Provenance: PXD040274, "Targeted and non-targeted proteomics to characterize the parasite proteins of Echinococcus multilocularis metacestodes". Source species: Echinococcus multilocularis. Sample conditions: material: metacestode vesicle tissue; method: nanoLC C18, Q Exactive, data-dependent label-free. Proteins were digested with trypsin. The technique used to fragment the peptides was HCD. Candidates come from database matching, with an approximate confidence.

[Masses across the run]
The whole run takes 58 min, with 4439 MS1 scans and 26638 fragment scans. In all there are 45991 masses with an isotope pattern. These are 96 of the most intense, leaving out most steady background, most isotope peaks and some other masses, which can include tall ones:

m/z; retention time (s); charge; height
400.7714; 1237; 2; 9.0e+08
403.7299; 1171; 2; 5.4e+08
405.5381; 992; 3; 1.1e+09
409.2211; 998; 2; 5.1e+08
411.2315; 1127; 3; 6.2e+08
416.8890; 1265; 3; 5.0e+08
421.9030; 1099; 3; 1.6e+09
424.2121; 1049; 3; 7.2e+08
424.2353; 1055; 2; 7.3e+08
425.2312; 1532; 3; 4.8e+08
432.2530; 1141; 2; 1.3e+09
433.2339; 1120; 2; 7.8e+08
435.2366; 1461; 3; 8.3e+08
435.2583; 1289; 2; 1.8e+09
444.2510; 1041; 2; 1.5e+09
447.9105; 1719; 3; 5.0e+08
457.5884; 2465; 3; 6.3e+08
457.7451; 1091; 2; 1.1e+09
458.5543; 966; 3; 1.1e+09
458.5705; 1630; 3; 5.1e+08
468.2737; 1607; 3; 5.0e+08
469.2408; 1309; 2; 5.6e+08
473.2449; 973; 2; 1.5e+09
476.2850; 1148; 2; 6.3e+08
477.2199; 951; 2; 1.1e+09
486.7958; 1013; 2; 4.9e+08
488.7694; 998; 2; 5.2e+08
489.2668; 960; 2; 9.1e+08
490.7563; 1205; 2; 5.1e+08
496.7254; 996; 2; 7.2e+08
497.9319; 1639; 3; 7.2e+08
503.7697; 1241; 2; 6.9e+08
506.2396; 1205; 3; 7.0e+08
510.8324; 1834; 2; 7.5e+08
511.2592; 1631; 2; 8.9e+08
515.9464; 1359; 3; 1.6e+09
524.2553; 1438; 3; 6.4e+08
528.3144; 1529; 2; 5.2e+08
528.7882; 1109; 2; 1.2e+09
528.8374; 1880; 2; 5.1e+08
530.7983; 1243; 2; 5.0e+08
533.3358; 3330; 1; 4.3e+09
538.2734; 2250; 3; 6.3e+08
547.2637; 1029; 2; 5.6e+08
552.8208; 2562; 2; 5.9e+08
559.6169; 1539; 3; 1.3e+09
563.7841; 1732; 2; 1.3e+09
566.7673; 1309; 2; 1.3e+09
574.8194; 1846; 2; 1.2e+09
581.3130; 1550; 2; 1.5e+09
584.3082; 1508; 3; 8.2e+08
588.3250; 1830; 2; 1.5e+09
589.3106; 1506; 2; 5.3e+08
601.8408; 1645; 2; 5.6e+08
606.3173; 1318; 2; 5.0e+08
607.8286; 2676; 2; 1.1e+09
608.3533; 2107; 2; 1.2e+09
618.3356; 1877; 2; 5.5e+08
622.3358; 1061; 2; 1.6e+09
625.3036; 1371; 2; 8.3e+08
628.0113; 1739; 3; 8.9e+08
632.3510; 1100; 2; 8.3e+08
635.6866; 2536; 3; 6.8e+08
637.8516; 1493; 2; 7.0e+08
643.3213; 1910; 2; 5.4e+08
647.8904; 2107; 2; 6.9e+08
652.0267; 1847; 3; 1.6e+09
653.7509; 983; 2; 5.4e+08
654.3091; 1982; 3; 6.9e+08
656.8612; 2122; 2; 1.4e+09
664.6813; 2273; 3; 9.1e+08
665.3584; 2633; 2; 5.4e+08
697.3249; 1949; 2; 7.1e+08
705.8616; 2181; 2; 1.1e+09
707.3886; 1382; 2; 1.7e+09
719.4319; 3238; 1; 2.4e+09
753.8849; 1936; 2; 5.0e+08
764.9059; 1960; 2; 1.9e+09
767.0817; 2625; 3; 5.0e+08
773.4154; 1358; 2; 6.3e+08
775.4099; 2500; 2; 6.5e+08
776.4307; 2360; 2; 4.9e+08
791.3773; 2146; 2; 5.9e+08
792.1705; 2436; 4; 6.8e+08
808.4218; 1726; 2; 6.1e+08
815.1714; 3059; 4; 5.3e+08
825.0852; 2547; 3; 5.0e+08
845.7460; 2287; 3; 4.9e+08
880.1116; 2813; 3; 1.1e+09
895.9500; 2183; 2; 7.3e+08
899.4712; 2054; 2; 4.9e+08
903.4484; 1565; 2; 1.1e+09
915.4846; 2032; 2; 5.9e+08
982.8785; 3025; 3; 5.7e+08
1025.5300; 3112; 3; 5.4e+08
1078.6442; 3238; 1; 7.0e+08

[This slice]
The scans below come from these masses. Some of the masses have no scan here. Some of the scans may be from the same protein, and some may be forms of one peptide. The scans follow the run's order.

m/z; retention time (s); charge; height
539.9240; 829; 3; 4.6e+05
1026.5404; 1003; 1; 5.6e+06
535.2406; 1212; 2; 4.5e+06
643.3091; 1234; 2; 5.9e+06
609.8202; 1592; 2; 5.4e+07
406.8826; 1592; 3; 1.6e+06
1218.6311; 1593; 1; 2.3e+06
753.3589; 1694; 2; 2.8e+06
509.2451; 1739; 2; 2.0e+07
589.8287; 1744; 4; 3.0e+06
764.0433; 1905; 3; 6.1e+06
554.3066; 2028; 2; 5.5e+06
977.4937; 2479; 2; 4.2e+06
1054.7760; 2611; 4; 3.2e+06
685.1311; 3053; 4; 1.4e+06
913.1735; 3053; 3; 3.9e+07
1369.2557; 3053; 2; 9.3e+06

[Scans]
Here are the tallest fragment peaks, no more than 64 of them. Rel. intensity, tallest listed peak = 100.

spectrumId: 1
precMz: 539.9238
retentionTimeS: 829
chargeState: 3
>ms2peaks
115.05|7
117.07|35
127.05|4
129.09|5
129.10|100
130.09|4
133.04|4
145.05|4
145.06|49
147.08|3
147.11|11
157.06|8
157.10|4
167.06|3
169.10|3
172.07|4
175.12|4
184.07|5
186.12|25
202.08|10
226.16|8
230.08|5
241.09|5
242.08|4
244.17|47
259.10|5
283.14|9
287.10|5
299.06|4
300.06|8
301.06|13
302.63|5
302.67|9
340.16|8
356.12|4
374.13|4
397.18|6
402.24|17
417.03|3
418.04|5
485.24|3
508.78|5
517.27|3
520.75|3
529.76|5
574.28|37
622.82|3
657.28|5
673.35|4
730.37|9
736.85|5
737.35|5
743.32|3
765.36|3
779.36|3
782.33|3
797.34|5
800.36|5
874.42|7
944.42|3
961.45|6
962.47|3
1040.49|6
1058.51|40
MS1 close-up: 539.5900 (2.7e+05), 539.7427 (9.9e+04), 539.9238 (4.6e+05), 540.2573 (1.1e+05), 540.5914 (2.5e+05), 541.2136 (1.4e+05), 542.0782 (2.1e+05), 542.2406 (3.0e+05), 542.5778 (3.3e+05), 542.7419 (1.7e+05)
Ions assigned: 147.11 [y1 +K], 244.17 [y2 +P], 402.24 [y4 +SA], 574.28 [y6 +GD], 673.35 [y7 +V], 730.37 [y8 +G], 874.42 [y10 +GS], 961.45 [y11 +S], 1058.51 [y12 +P], 529.76 [y12²⁺], 736.85 [y17²⁺], 765.36 [y18²⁺ +G], 145.06 [b2 +SG], 202.08 [b3 +G], 259.10 [b4 +G], 374.13 [b5 +D], 743.32 [b9], 800.36 [b10 +G], 944.42 [b12 +SG], 129.10 [y1-H2O], 130.09 [y1-NH3], 226.16 [y2-H2O], 1040.49 [y12-H2O], 520.75 [y12-H2O²⁺], 127.05 [b2-H2O], 184.07 [b3-H2O], 241.09 [b4-H2O], 356.12 [b5-H2O], 782.33 [b10-H2O], 117.07 [a2], 115.05 [int GG], 157.10 [int GV], 169.10 [int AP], 172.07 [int GGG], 186.12 [int GK], 230.08 [int GGD], 287.10 [int GGGD], 485.24 [int PSGSGV], 737.35 [y17²⁺ 13C]
Proposed peptides:
1. SGGGDGKPSGSGVGDSAPK with an M+1 precursor (99%)
Source protein: RNA recognition motif RNP 1 (EmuJ_000899300, A0A068YDH2)

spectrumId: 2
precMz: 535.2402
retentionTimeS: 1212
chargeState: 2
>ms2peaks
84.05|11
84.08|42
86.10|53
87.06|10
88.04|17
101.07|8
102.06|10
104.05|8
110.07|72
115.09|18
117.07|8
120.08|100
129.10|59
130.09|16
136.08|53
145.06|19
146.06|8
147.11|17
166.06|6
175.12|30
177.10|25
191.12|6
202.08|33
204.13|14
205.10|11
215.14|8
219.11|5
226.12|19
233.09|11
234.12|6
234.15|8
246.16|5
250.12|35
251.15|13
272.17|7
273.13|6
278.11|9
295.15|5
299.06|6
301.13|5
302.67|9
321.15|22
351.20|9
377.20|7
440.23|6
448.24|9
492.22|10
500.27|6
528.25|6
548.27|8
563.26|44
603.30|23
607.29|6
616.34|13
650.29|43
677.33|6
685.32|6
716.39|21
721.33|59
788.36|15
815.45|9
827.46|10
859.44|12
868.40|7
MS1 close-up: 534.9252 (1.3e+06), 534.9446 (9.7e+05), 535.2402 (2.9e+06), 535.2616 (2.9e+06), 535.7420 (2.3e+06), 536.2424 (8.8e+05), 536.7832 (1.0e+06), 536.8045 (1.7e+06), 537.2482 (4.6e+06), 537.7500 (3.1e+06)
Ions assigned: 175.12 [y1 +R], 246.16 [y2 +A], 377.20 [y3 +M], 448.24 [y4 +A], 650.29 [y6 +DS], 721.33 [y7 +A], 868.40 [y8 +F], 145.06 [b2 +SG], 202.08 [b3 +G], 117.07 [a2], 88.04 [imm D], 104.05 [imm M], 120.08 [imm F]
Proposed peptides:
1. SGGFADSAMAR (99%)
Source protein: Hydroxyacyl coenzyme a dehydrogenase (A0A068Y2H0)
Apparently also in the isolation window: RYDGAPQVIYQHR/3 at m/z 534.94, with 440.23 [y3], 492.22 [b4], 563.26 [b5], 603.30 [y4], 716.39 [y5], 788.36 [b7]

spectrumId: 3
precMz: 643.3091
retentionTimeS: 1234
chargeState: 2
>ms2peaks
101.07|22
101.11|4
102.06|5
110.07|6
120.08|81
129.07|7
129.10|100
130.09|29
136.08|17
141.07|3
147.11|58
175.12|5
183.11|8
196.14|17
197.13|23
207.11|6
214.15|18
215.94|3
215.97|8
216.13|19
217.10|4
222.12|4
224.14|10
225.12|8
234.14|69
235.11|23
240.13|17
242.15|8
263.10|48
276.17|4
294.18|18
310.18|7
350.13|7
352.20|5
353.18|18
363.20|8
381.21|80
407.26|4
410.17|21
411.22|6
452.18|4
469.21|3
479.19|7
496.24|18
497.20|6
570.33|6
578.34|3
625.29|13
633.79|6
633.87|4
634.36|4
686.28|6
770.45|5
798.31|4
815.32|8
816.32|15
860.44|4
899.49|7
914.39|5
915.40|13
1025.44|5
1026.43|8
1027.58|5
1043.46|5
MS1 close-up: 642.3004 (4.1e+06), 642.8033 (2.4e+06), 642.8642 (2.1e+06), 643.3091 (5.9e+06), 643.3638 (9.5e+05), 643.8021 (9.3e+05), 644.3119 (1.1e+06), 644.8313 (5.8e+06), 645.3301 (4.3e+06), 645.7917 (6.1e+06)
Ions assigned: 147.11 [y1 +K], 310.18 [y2 +Y], 411.22 [y3 +T], 686.28 [y5 +C(cam)D], 815.32 [y6 +E], 914.39 [y7 +V], 242.15 [b2 +QL], 129.10 [y1-H2O], 130.09 [y1-NH3], 224.14 [b2-H2O], 225.12 [b2-NH3], 352.20 [b3-H2O], 353.18 [b3-NH3], 101.07 [a1], 214.15 [a2], 101.11 [imm K], 102.06 [imm E], 136.08 [imm Y], 816.32 [y6 13C], 915.40 [y7 13C]
Proposed peptides:
1. QLQVEC(cam)DTYK with an M+2 precursor (90%)
Source protein: Dynein light chain (EmuJ_000684700, A0A068YAL1)

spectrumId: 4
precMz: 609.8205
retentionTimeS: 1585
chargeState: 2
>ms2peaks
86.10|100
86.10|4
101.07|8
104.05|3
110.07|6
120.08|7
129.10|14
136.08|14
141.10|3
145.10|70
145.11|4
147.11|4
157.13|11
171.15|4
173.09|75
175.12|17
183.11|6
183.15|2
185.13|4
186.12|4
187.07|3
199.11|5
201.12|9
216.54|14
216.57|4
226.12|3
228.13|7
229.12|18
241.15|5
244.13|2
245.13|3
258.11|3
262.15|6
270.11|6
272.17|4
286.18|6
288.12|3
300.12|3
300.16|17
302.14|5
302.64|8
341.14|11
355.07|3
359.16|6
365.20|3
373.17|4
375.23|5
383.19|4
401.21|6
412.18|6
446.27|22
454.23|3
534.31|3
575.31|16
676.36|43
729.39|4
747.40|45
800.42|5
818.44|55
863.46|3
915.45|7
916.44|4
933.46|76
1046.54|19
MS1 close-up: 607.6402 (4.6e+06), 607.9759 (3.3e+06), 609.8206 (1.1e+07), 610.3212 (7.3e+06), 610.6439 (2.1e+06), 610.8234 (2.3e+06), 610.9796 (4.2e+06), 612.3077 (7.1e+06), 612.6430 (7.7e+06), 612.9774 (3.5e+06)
Ions assigned: 175.12 [y1 +R], 262.15 [y2 +S], 375.23 [y3 +I], 446.27 [y4 +A], 575.31 [y5 +E], 676.36 [y6 +T], 747.40 [y7 +A], 818.44 [y8 +A], 933.46 [y9 +D], 1046.54 [y10 +I], 173.09 [b2 +TA], 286.18 [b3 +I], 401.21 [b4 +D], 245.13 [y2-NH3], 729.39 [y7-H2O], 365.20 [y7-H2O²⁺], 800.42 [y8-H2O], 915.45 [y9-H2O], 916.44 [y9-NH3], 383.19 [b4-H2O], 454.23 [b5-H2O], 145.10 [a2], 157.13 [int AI-CO], 183.11 [int IS-H2O], 185.13 [int AI], 187.07 [int DA], 201.12 [int IS], 229.12 [int ID], 258.11 [int DAA], 300.16 [int AID], 302.14 [int ATE], 359.16 [int DAAT], 373.17 [int AATE], 86.10 [imm L/I]
Proposed peptides:
1. TAIDAATEAISR (99%)
Source protein: Dynein light chain (EmuJ_000684700, A0A068YAL1)

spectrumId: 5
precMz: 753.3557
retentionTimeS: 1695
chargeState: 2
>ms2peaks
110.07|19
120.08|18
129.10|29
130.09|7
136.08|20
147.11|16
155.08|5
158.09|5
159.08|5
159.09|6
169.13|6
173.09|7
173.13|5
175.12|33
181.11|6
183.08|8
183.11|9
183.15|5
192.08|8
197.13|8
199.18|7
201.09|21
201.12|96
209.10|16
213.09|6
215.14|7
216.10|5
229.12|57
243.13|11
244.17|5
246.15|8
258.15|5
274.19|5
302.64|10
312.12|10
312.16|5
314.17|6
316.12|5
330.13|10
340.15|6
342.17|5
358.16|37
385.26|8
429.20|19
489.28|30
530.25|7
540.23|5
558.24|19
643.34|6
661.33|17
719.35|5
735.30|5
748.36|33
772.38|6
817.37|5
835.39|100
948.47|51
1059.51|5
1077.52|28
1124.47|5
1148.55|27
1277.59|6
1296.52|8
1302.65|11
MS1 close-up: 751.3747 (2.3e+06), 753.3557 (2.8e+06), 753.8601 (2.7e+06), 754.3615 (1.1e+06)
Ions assigned: 175.12 [y1 +R], 274.19 [y2 +V], 489.28 [y4 +NT], 661.33 [y6 +GD], 748.36 [y7 +S], 835.39 [y8 +S], 948.47 [y9 +I], 1077.52 [y10 +E], 1148.55 [y11 +A], 1277.59 [y12 +E], 229.12 [b2 +DL], 358.16 [b3 +E], 429.20 [b4 +A], 558.24 [b5 +E], 158.09 [y1-NH3], 817.37 [y8-H2O], 1059.51 [y10-H2O], 340.15 [b3-H2O], 540.23 [b5-H2O], 201.12 [a2], 530.25 [a5], 215.14 [int LE-CO], 216.10 [int NT], 243.13 [int LE], 312.12 [int EAE-H2O], 314.17 [int LEA], 330.13 [int EAE]
Proposed peptides:
1. DLEAEISSGDNTVR (99%)
Source protein: Protein XRP2 (EmuJ_001174400, A0A068XTY7)

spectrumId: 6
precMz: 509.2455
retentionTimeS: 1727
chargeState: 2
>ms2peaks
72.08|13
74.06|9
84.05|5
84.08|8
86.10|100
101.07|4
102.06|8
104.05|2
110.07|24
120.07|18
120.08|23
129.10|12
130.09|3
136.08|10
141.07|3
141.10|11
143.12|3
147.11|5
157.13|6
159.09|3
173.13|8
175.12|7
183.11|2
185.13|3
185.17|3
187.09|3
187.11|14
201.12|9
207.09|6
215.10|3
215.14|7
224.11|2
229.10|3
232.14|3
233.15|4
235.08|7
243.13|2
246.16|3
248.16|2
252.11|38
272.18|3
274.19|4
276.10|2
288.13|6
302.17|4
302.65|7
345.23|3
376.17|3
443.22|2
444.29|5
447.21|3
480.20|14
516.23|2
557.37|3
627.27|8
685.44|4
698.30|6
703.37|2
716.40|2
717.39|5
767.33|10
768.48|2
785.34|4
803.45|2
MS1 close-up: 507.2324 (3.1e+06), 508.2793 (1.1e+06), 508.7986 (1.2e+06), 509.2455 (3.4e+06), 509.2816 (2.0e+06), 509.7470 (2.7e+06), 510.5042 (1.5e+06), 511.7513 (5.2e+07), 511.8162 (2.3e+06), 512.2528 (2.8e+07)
Ions assigned: none
Proposed peptides: no peptide assigned

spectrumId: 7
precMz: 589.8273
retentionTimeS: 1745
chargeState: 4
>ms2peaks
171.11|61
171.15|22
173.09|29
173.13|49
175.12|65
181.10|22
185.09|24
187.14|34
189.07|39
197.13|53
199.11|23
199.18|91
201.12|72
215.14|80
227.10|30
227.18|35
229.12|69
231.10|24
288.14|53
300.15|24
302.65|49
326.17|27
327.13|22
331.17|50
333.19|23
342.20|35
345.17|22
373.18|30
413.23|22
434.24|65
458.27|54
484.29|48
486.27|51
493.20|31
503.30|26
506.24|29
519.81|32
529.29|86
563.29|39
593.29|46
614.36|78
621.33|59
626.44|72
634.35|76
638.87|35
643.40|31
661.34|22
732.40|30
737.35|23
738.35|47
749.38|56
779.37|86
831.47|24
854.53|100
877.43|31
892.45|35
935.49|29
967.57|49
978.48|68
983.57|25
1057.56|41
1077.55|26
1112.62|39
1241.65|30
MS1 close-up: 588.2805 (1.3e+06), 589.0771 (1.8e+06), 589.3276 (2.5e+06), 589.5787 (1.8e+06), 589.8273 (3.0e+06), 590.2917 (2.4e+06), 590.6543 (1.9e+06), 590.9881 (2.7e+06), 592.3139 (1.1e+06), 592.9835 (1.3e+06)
Ions assigned: 175.12 [y1 +R], 333.19 [y3 +AS], 434.24 [y4 +T], 634.35 [y6 +SL], 749.38 [y7 +D], 877.43 [y8 +Q], 978.48 [y9 +T], 1077.55 [y10 +V], 373.18 [b3 +RES], 486.27 [b4 +I], 614.36 [b5 +K], 638.87 [b11²⁺], 458.27 [a4], 300.15 [int PTT]
Proposed peptides:
1. RESIKPTTLIHVTQDSLTASR with an M+3 precursor (99%)
Source protein: Protein XRP2 (EmuJ_001174400, A0A068XTY7)

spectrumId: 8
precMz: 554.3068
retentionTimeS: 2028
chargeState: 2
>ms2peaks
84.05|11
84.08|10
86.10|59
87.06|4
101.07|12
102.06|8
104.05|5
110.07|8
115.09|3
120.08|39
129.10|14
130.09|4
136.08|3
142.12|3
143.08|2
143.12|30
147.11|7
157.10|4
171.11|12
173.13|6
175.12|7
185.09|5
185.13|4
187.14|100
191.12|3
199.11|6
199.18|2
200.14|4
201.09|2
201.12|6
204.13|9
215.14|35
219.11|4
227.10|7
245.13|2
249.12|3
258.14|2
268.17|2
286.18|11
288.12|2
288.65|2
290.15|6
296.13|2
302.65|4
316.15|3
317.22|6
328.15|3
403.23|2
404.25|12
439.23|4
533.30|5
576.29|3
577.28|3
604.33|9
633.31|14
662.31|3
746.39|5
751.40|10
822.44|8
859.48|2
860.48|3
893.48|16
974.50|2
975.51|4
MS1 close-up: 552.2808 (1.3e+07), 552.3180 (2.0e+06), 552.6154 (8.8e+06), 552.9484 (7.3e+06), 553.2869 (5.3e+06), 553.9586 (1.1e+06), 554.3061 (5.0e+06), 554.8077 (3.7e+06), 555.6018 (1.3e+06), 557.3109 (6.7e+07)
Ions assigned: 147.11 [y1 +K], 204.13 [y2 +G], 317.22 [y3 +L], 404.25 [y4 +S], 533.30 [y5 +E], 604.33 [y6 +A], 751.40 [y7 +F], 822.44 [y8 +A], 893.48 [y9 +A], 215.14 [b2 +TL], 286.18 [b3 +A], 129.10 [y1-H2O], 130.09 [y1-NH3], 258.14 [y5-H2O²⁺], 268.17 [b3-H2O], 187.14 [a2], 115.09 [int AA-CO], 143.08 [int AA], 143.12 [int LG-CO], 171.11 [int LG], 173.13 [int SL-CO], 185.13 [int LA], 191.12 [int AF-CO], 201.09 [int AE], 201.12 [int SL], 219.11 [int AF], 288.12 [int AES], 290.15 [int AAF], 84.05 [imm E-H2O], 84.08 [imm K-NH3], 86.10 [imm L/I], 102.06 [imm E], 120.08 [imm F]
Proposed peptides:
1. TLAAFAESLGK (99%)
Source protein: Hydroxyacyl coenzyme a dehydrogenase (A0A068Y2H0)

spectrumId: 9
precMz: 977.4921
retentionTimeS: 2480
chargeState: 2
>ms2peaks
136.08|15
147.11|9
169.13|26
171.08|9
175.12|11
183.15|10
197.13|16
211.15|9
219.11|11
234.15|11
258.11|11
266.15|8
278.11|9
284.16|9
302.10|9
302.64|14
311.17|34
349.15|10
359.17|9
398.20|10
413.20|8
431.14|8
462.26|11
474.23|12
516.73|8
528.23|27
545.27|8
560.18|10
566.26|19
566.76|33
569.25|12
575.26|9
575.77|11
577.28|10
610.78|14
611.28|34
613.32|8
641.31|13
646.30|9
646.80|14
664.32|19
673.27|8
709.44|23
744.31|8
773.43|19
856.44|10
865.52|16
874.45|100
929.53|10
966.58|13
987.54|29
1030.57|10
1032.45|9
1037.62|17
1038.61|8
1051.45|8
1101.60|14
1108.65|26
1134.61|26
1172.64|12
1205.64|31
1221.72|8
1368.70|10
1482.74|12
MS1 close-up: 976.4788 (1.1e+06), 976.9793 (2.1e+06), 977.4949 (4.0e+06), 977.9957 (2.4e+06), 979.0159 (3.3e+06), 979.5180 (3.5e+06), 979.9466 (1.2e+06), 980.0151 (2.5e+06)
Ions assigned: 147.11 [y1 +K], 234.15 [y2 +S], 462.26 [y4 +DI], 577.28 [y5 +D], 664.32 [y6 +S], 874.45 [y8 +PL], 987.54 [y9 +L], 1134.61 [y10 +F], 1205.64 [y11 +A], 1368.70 [y12 +Y], 1482.74 [y13 +N], 646.30 [y6-H2O], 856.44 [y8-H2O], 171.08 [b2-H2O], 258.11 [b3-H2O], 569.25 [b6-NH3], 266.15 [int SPV-H2O], 284.16 [int SPV], 311.17 [int PVN], 349.15 [int NYA], 398.20 [int SPVN], 413.20 [int PLSD], 474.23 [int PVNY], 528.23 [int PLSDD], 545.27 [int PVNYA], 136.08 [imm Y]
Proposed peptides:
1. STSPVNYAFLPLSDDISK (99%)
Source protein: Protein XRP2 (EmuJ_001174400, A0A068XTY7)

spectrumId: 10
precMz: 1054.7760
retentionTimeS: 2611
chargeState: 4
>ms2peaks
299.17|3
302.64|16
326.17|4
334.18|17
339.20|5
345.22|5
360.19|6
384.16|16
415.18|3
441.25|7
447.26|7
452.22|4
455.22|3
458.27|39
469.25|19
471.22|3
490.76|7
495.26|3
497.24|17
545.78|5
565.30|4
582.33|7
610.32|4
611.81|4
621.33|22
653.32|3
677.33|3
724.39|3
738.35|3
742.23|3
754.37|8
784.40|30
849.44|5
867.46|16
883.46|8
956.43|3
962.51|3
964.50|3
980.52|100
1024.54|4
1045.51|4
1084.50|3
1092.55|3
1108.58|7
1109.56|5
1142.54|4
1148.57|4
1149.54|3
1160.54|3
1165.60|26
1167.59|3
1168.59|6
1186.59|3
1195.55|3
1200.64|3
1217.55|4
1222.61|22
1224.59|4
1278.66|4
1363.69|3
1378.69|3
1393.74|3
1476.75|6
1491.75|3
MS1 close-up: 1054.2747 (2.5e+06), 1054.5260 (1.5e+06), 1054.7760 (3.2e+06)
Ions assigned: 458.27 [y4], 621.33 [y5 +Y], 784.40 [y6 +Y], 883.46 [y7 +V], 980.52 [y8 +P], 490.76 [y8²⁺], 1108.58 [y9 +Q], 1165.60 [y10 +G], 334.18 [b3 +IYG], 497.24 [b4 +Y], 610.32 [b5 +L], 1363.69 [b12], 441.25 [y4-NH3], 962.51 [y8-H2O], 545.78 [y9-H2O²⁺], 1148.57 [y10-NH3], 469.25 [a4], 582.33 [a5], 299.17 [int ANL], 326.17 [int LPD], 339.20 [int PIQ], 360.19 [int PVY], 384.16 [int YGY], 415.18 [int DIEG], 455.22 [int PDIE]
Proposed peptides:
1. IYGYLPDIEGNKIPIQC(cam)SPANSFDGANLGQPVYYPSVR with an M+3 precursor (80%)
Source protein: Nervana 2 (EmuJ_000330900, A0A068XTM5), if the peptide is right

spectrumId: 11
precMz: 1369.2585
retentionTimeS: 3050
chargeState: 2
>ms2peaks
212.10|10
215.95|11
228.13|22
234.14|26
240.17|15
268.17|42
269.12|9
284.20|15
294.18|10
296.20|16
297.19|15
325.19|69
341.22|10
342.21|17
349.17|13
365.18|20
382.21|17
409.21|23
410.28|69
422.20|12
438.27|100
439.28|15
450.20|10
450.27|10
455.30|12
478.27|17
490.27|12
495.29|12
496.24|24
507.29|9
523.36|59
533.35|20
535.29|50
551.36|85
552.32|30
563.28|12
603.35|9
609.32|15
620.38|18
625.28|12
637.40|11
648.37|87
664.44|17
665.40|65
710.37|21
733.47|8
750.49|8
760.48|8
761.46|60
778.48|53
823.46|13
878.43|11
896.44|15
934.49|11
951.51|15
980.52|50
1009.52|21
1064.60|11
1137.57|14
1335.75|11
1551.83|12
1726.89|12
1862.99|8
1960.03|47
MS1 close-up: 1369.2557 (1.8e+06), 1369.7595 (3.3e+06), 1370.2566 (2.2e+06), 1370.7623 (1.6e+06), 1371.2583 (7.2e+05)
Ions assigned: 234.14 [y2 +SK], 349.17 [y3 +D], 496.24 [y4 +F], 609.32 [y5 +L], 710.37 [y6 +T], 823.46 [y7 +L], 951.51 [y8 +Q], 1064.60 [y9 +I], 1335.75 [y12 +GTL], 1551.83 [y14 +SE], 1862.99 [y17 +PVD], 1960.03 [y18 +P], 980.52 [y18²⁺], 228.13 [b2 +LN], 325.19 [b3 +P], 382.21 [b4 +G], 495.29 [b5 +L], 552.32 [b6 +G], 665.40 [b7 +I], 778.48 [b8 +L], 934.49 [y8-NH3], 365.18 [b4-NH3], 478.27 [b5-NH3], 535.29 [b6-NH3], 648.37 [b7-NH3], 760.48 [b8-H2O], 761.46 [b8-NH3], 297.19 [a3], 637.40 [a7], 750.49 [a8], 212.10 [int NP], 268.17 [int PGL], 269.12 [int NPG], 284.20 [int LGI], 294.18 [int PPV], 341.22 [int GLGI], 409.21 [int PPVD], 438.27 [int PGLGI], 551.36 [int PGLGIL], 625.28 [int PPVDSE]
Proposed peptides:
1. LNPGLGILPPVDSEGTLIQLTLFDSK (98%)
Source protein: Nervana 2 (EmuJ_000330900, A0A068XTM5)

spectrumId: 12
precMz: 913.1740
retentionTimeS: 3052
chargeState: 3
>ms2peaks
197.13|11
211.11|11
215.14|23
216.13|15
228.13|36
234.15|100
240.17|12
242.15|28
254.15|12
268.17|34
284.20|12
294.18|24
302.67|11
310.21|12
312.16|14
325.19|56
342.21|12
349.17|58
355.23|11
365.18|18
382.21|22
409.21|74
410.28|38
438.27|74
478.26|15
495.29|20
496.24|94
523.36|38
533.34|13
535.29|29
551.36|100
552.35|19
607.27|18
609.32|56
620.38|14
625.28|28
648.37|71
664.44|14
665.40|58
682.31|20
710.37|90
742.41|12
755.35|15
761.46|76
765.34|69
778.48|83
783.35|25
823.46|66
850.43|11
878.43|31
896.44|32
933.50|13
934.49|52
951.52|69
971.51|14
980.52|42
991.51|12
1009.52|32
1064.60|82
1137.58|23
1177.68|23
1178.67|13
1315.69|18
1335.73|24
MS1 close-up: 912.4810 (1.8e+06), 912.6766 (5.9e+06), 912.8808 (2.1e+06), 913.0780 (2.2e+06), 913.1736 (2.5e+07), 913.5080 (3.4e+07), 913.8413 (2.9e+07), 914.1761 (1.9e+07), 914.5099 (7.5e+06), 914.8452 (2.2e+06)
The same neutral mass as scan 11, in a different charge state and at about the same time. Recurring here: that scan's y3, y4, y5, y6, y7, y8, y9 and y18²⁺.
Ions assigned: 234.15 [y2 +SK], 349.17 [y3 +D], 496.24 [y4 +F], 609.32 [y5 +L], 710.37 [y6 +T], 823.46 [y7 +L], 951.52 [y8 +Q], 1064.60 [y9 +I], 1177.68 [y10 +L], 980.52 [y18²⁺], 228.13 [b2 +LN], 325.19 [b3 +P], 382.21 [b4 +G], 495.29 [b5 +L], 665.40 [b7 +GI], 778.48 [b8 +L], 216.13 [y2-H2O], 933.50 [y8-H2O], 934.49 [y8-NH3], 971.51 [y18-H2O²⁺], 211.11 [b2-NH3], 365.18 [b4-NH3], 535.29 [b6-NH3], 648.37 [b7-NH3], 761.46 [b8-NH3], 197.13 [int PV], 215.14 [int TL], 242.15 [int IQ], 268.17 [int PGL], 284.20 [int LGI], 294.18 [int PPV], 312.16 [int PVD], 355.23 [int LIQ], 409.21 [int PPVD], 438.27 [int PGLGI], 551.36 [int PGLGIL], 625.28 [int PPVDSE]
Proposed peptides:
1. LNPGLGILPPVDSEGTLIQLTLFDSK (99%)
Source protein: Nervana 2 (EmuJ_000330900, A0A068XTM5)

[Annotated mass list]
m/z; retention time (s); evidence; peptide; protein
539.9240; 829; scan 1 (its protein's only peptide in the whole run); SGGGDGKPSGSGVGDSAPK with an M+1 precursor; RNA recognition motif RNP 1 (A0A068YDH2) (rests on one peptide)
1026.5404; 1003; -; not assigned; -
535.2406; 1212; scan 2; SGGFADSAMAR; Hydroxyacyl coenzyme a dehydrogenase (A0A068Y2H0)
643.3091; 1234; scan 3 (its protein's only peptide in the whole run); QLQVEC(cam)DTYK with an M+2 precursor; Dynein light chain (A0A068YAL1) (rests on one peptide)
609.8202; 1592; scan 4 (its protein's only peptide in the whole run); TAIDAATEAISR; Dynein light chain (A0A068YAL1) (rests on one peptide)
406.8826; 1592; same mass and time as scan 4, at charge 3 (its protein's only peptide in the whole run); TAIDAATEAISR; Dynein light chain (A0A068YAL1) (rests on one peptide)
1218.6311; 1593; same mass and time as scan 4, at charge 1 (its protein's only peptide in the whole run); TAIDAATEAISR; Dynein light chain (A0A068YAL1) (rests on one peptide)
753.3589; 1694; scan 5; DLEAEISSGDNTVR; Protein XRP2 (A0A068XTY7)
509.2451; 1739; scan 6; not assigned; -
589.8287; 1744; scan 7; RESIKPTTLIHVTQDSLTASR with an M+3 precursor; Protein XRP2 (A0A068XTY7)
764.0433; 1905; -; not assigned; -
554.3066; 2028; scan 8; TLAAFAESLGK; Hydroxyacyl coenzyme a dehydrogenase (A0A068Y2H0)
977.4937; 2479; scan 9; STSPVNYAFLPLSDDISK; Protein XRP2 (A0A068XTY7)
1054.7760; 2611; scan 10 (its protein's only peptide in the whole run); IYGYLPDIEGNKIPIQC(cam)SPANSFDGANLGQPVYYPSVR with an M+3 precursor (uncertain); Nervana 2 (A0A068XTM5), if the peptide is right (rests on one peptide)
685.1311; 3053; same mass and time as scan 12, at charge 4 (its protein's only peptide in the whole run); LNPGLGILPPVDSEGTLIQLTLFDSK; Nervana 2 (A0A068XTM5) (rests on one peptide)
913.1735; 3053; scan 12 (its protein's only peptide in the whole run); LNPGLGILPPVDSEGTLIQLTLFDSK; Nervana 2 (A0A068XTM5) (rests on one peptide)
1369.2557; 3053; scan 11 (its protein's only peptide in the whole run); LNPGLGILPPVDSEGTLIQLTLFDSK; Nervana 2 (A0A068XTM5) (rests on one peptide)

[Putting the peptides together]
- Scans 2 and 8: 2 peptides of Hydroxyacyl coenzyme a dehydrogenase (A0A068Y2H0). These scans cover residues 72-82 and 179-189 of its 307 residues.
- Scans 3 and 4: 2 peptides of Dynein light chain (EmuJ_000684700, A0A068YAL1). These scans cover residues 99-108 and 111-122 of its 186 residues.
- Scans 5, 7 and 9: 3 peptides of Protein XRP2 (EmuJ_001174400, A0A068XTY7). These scans cover residues 148-165, 172-185 and 312-332 of its 345 residues.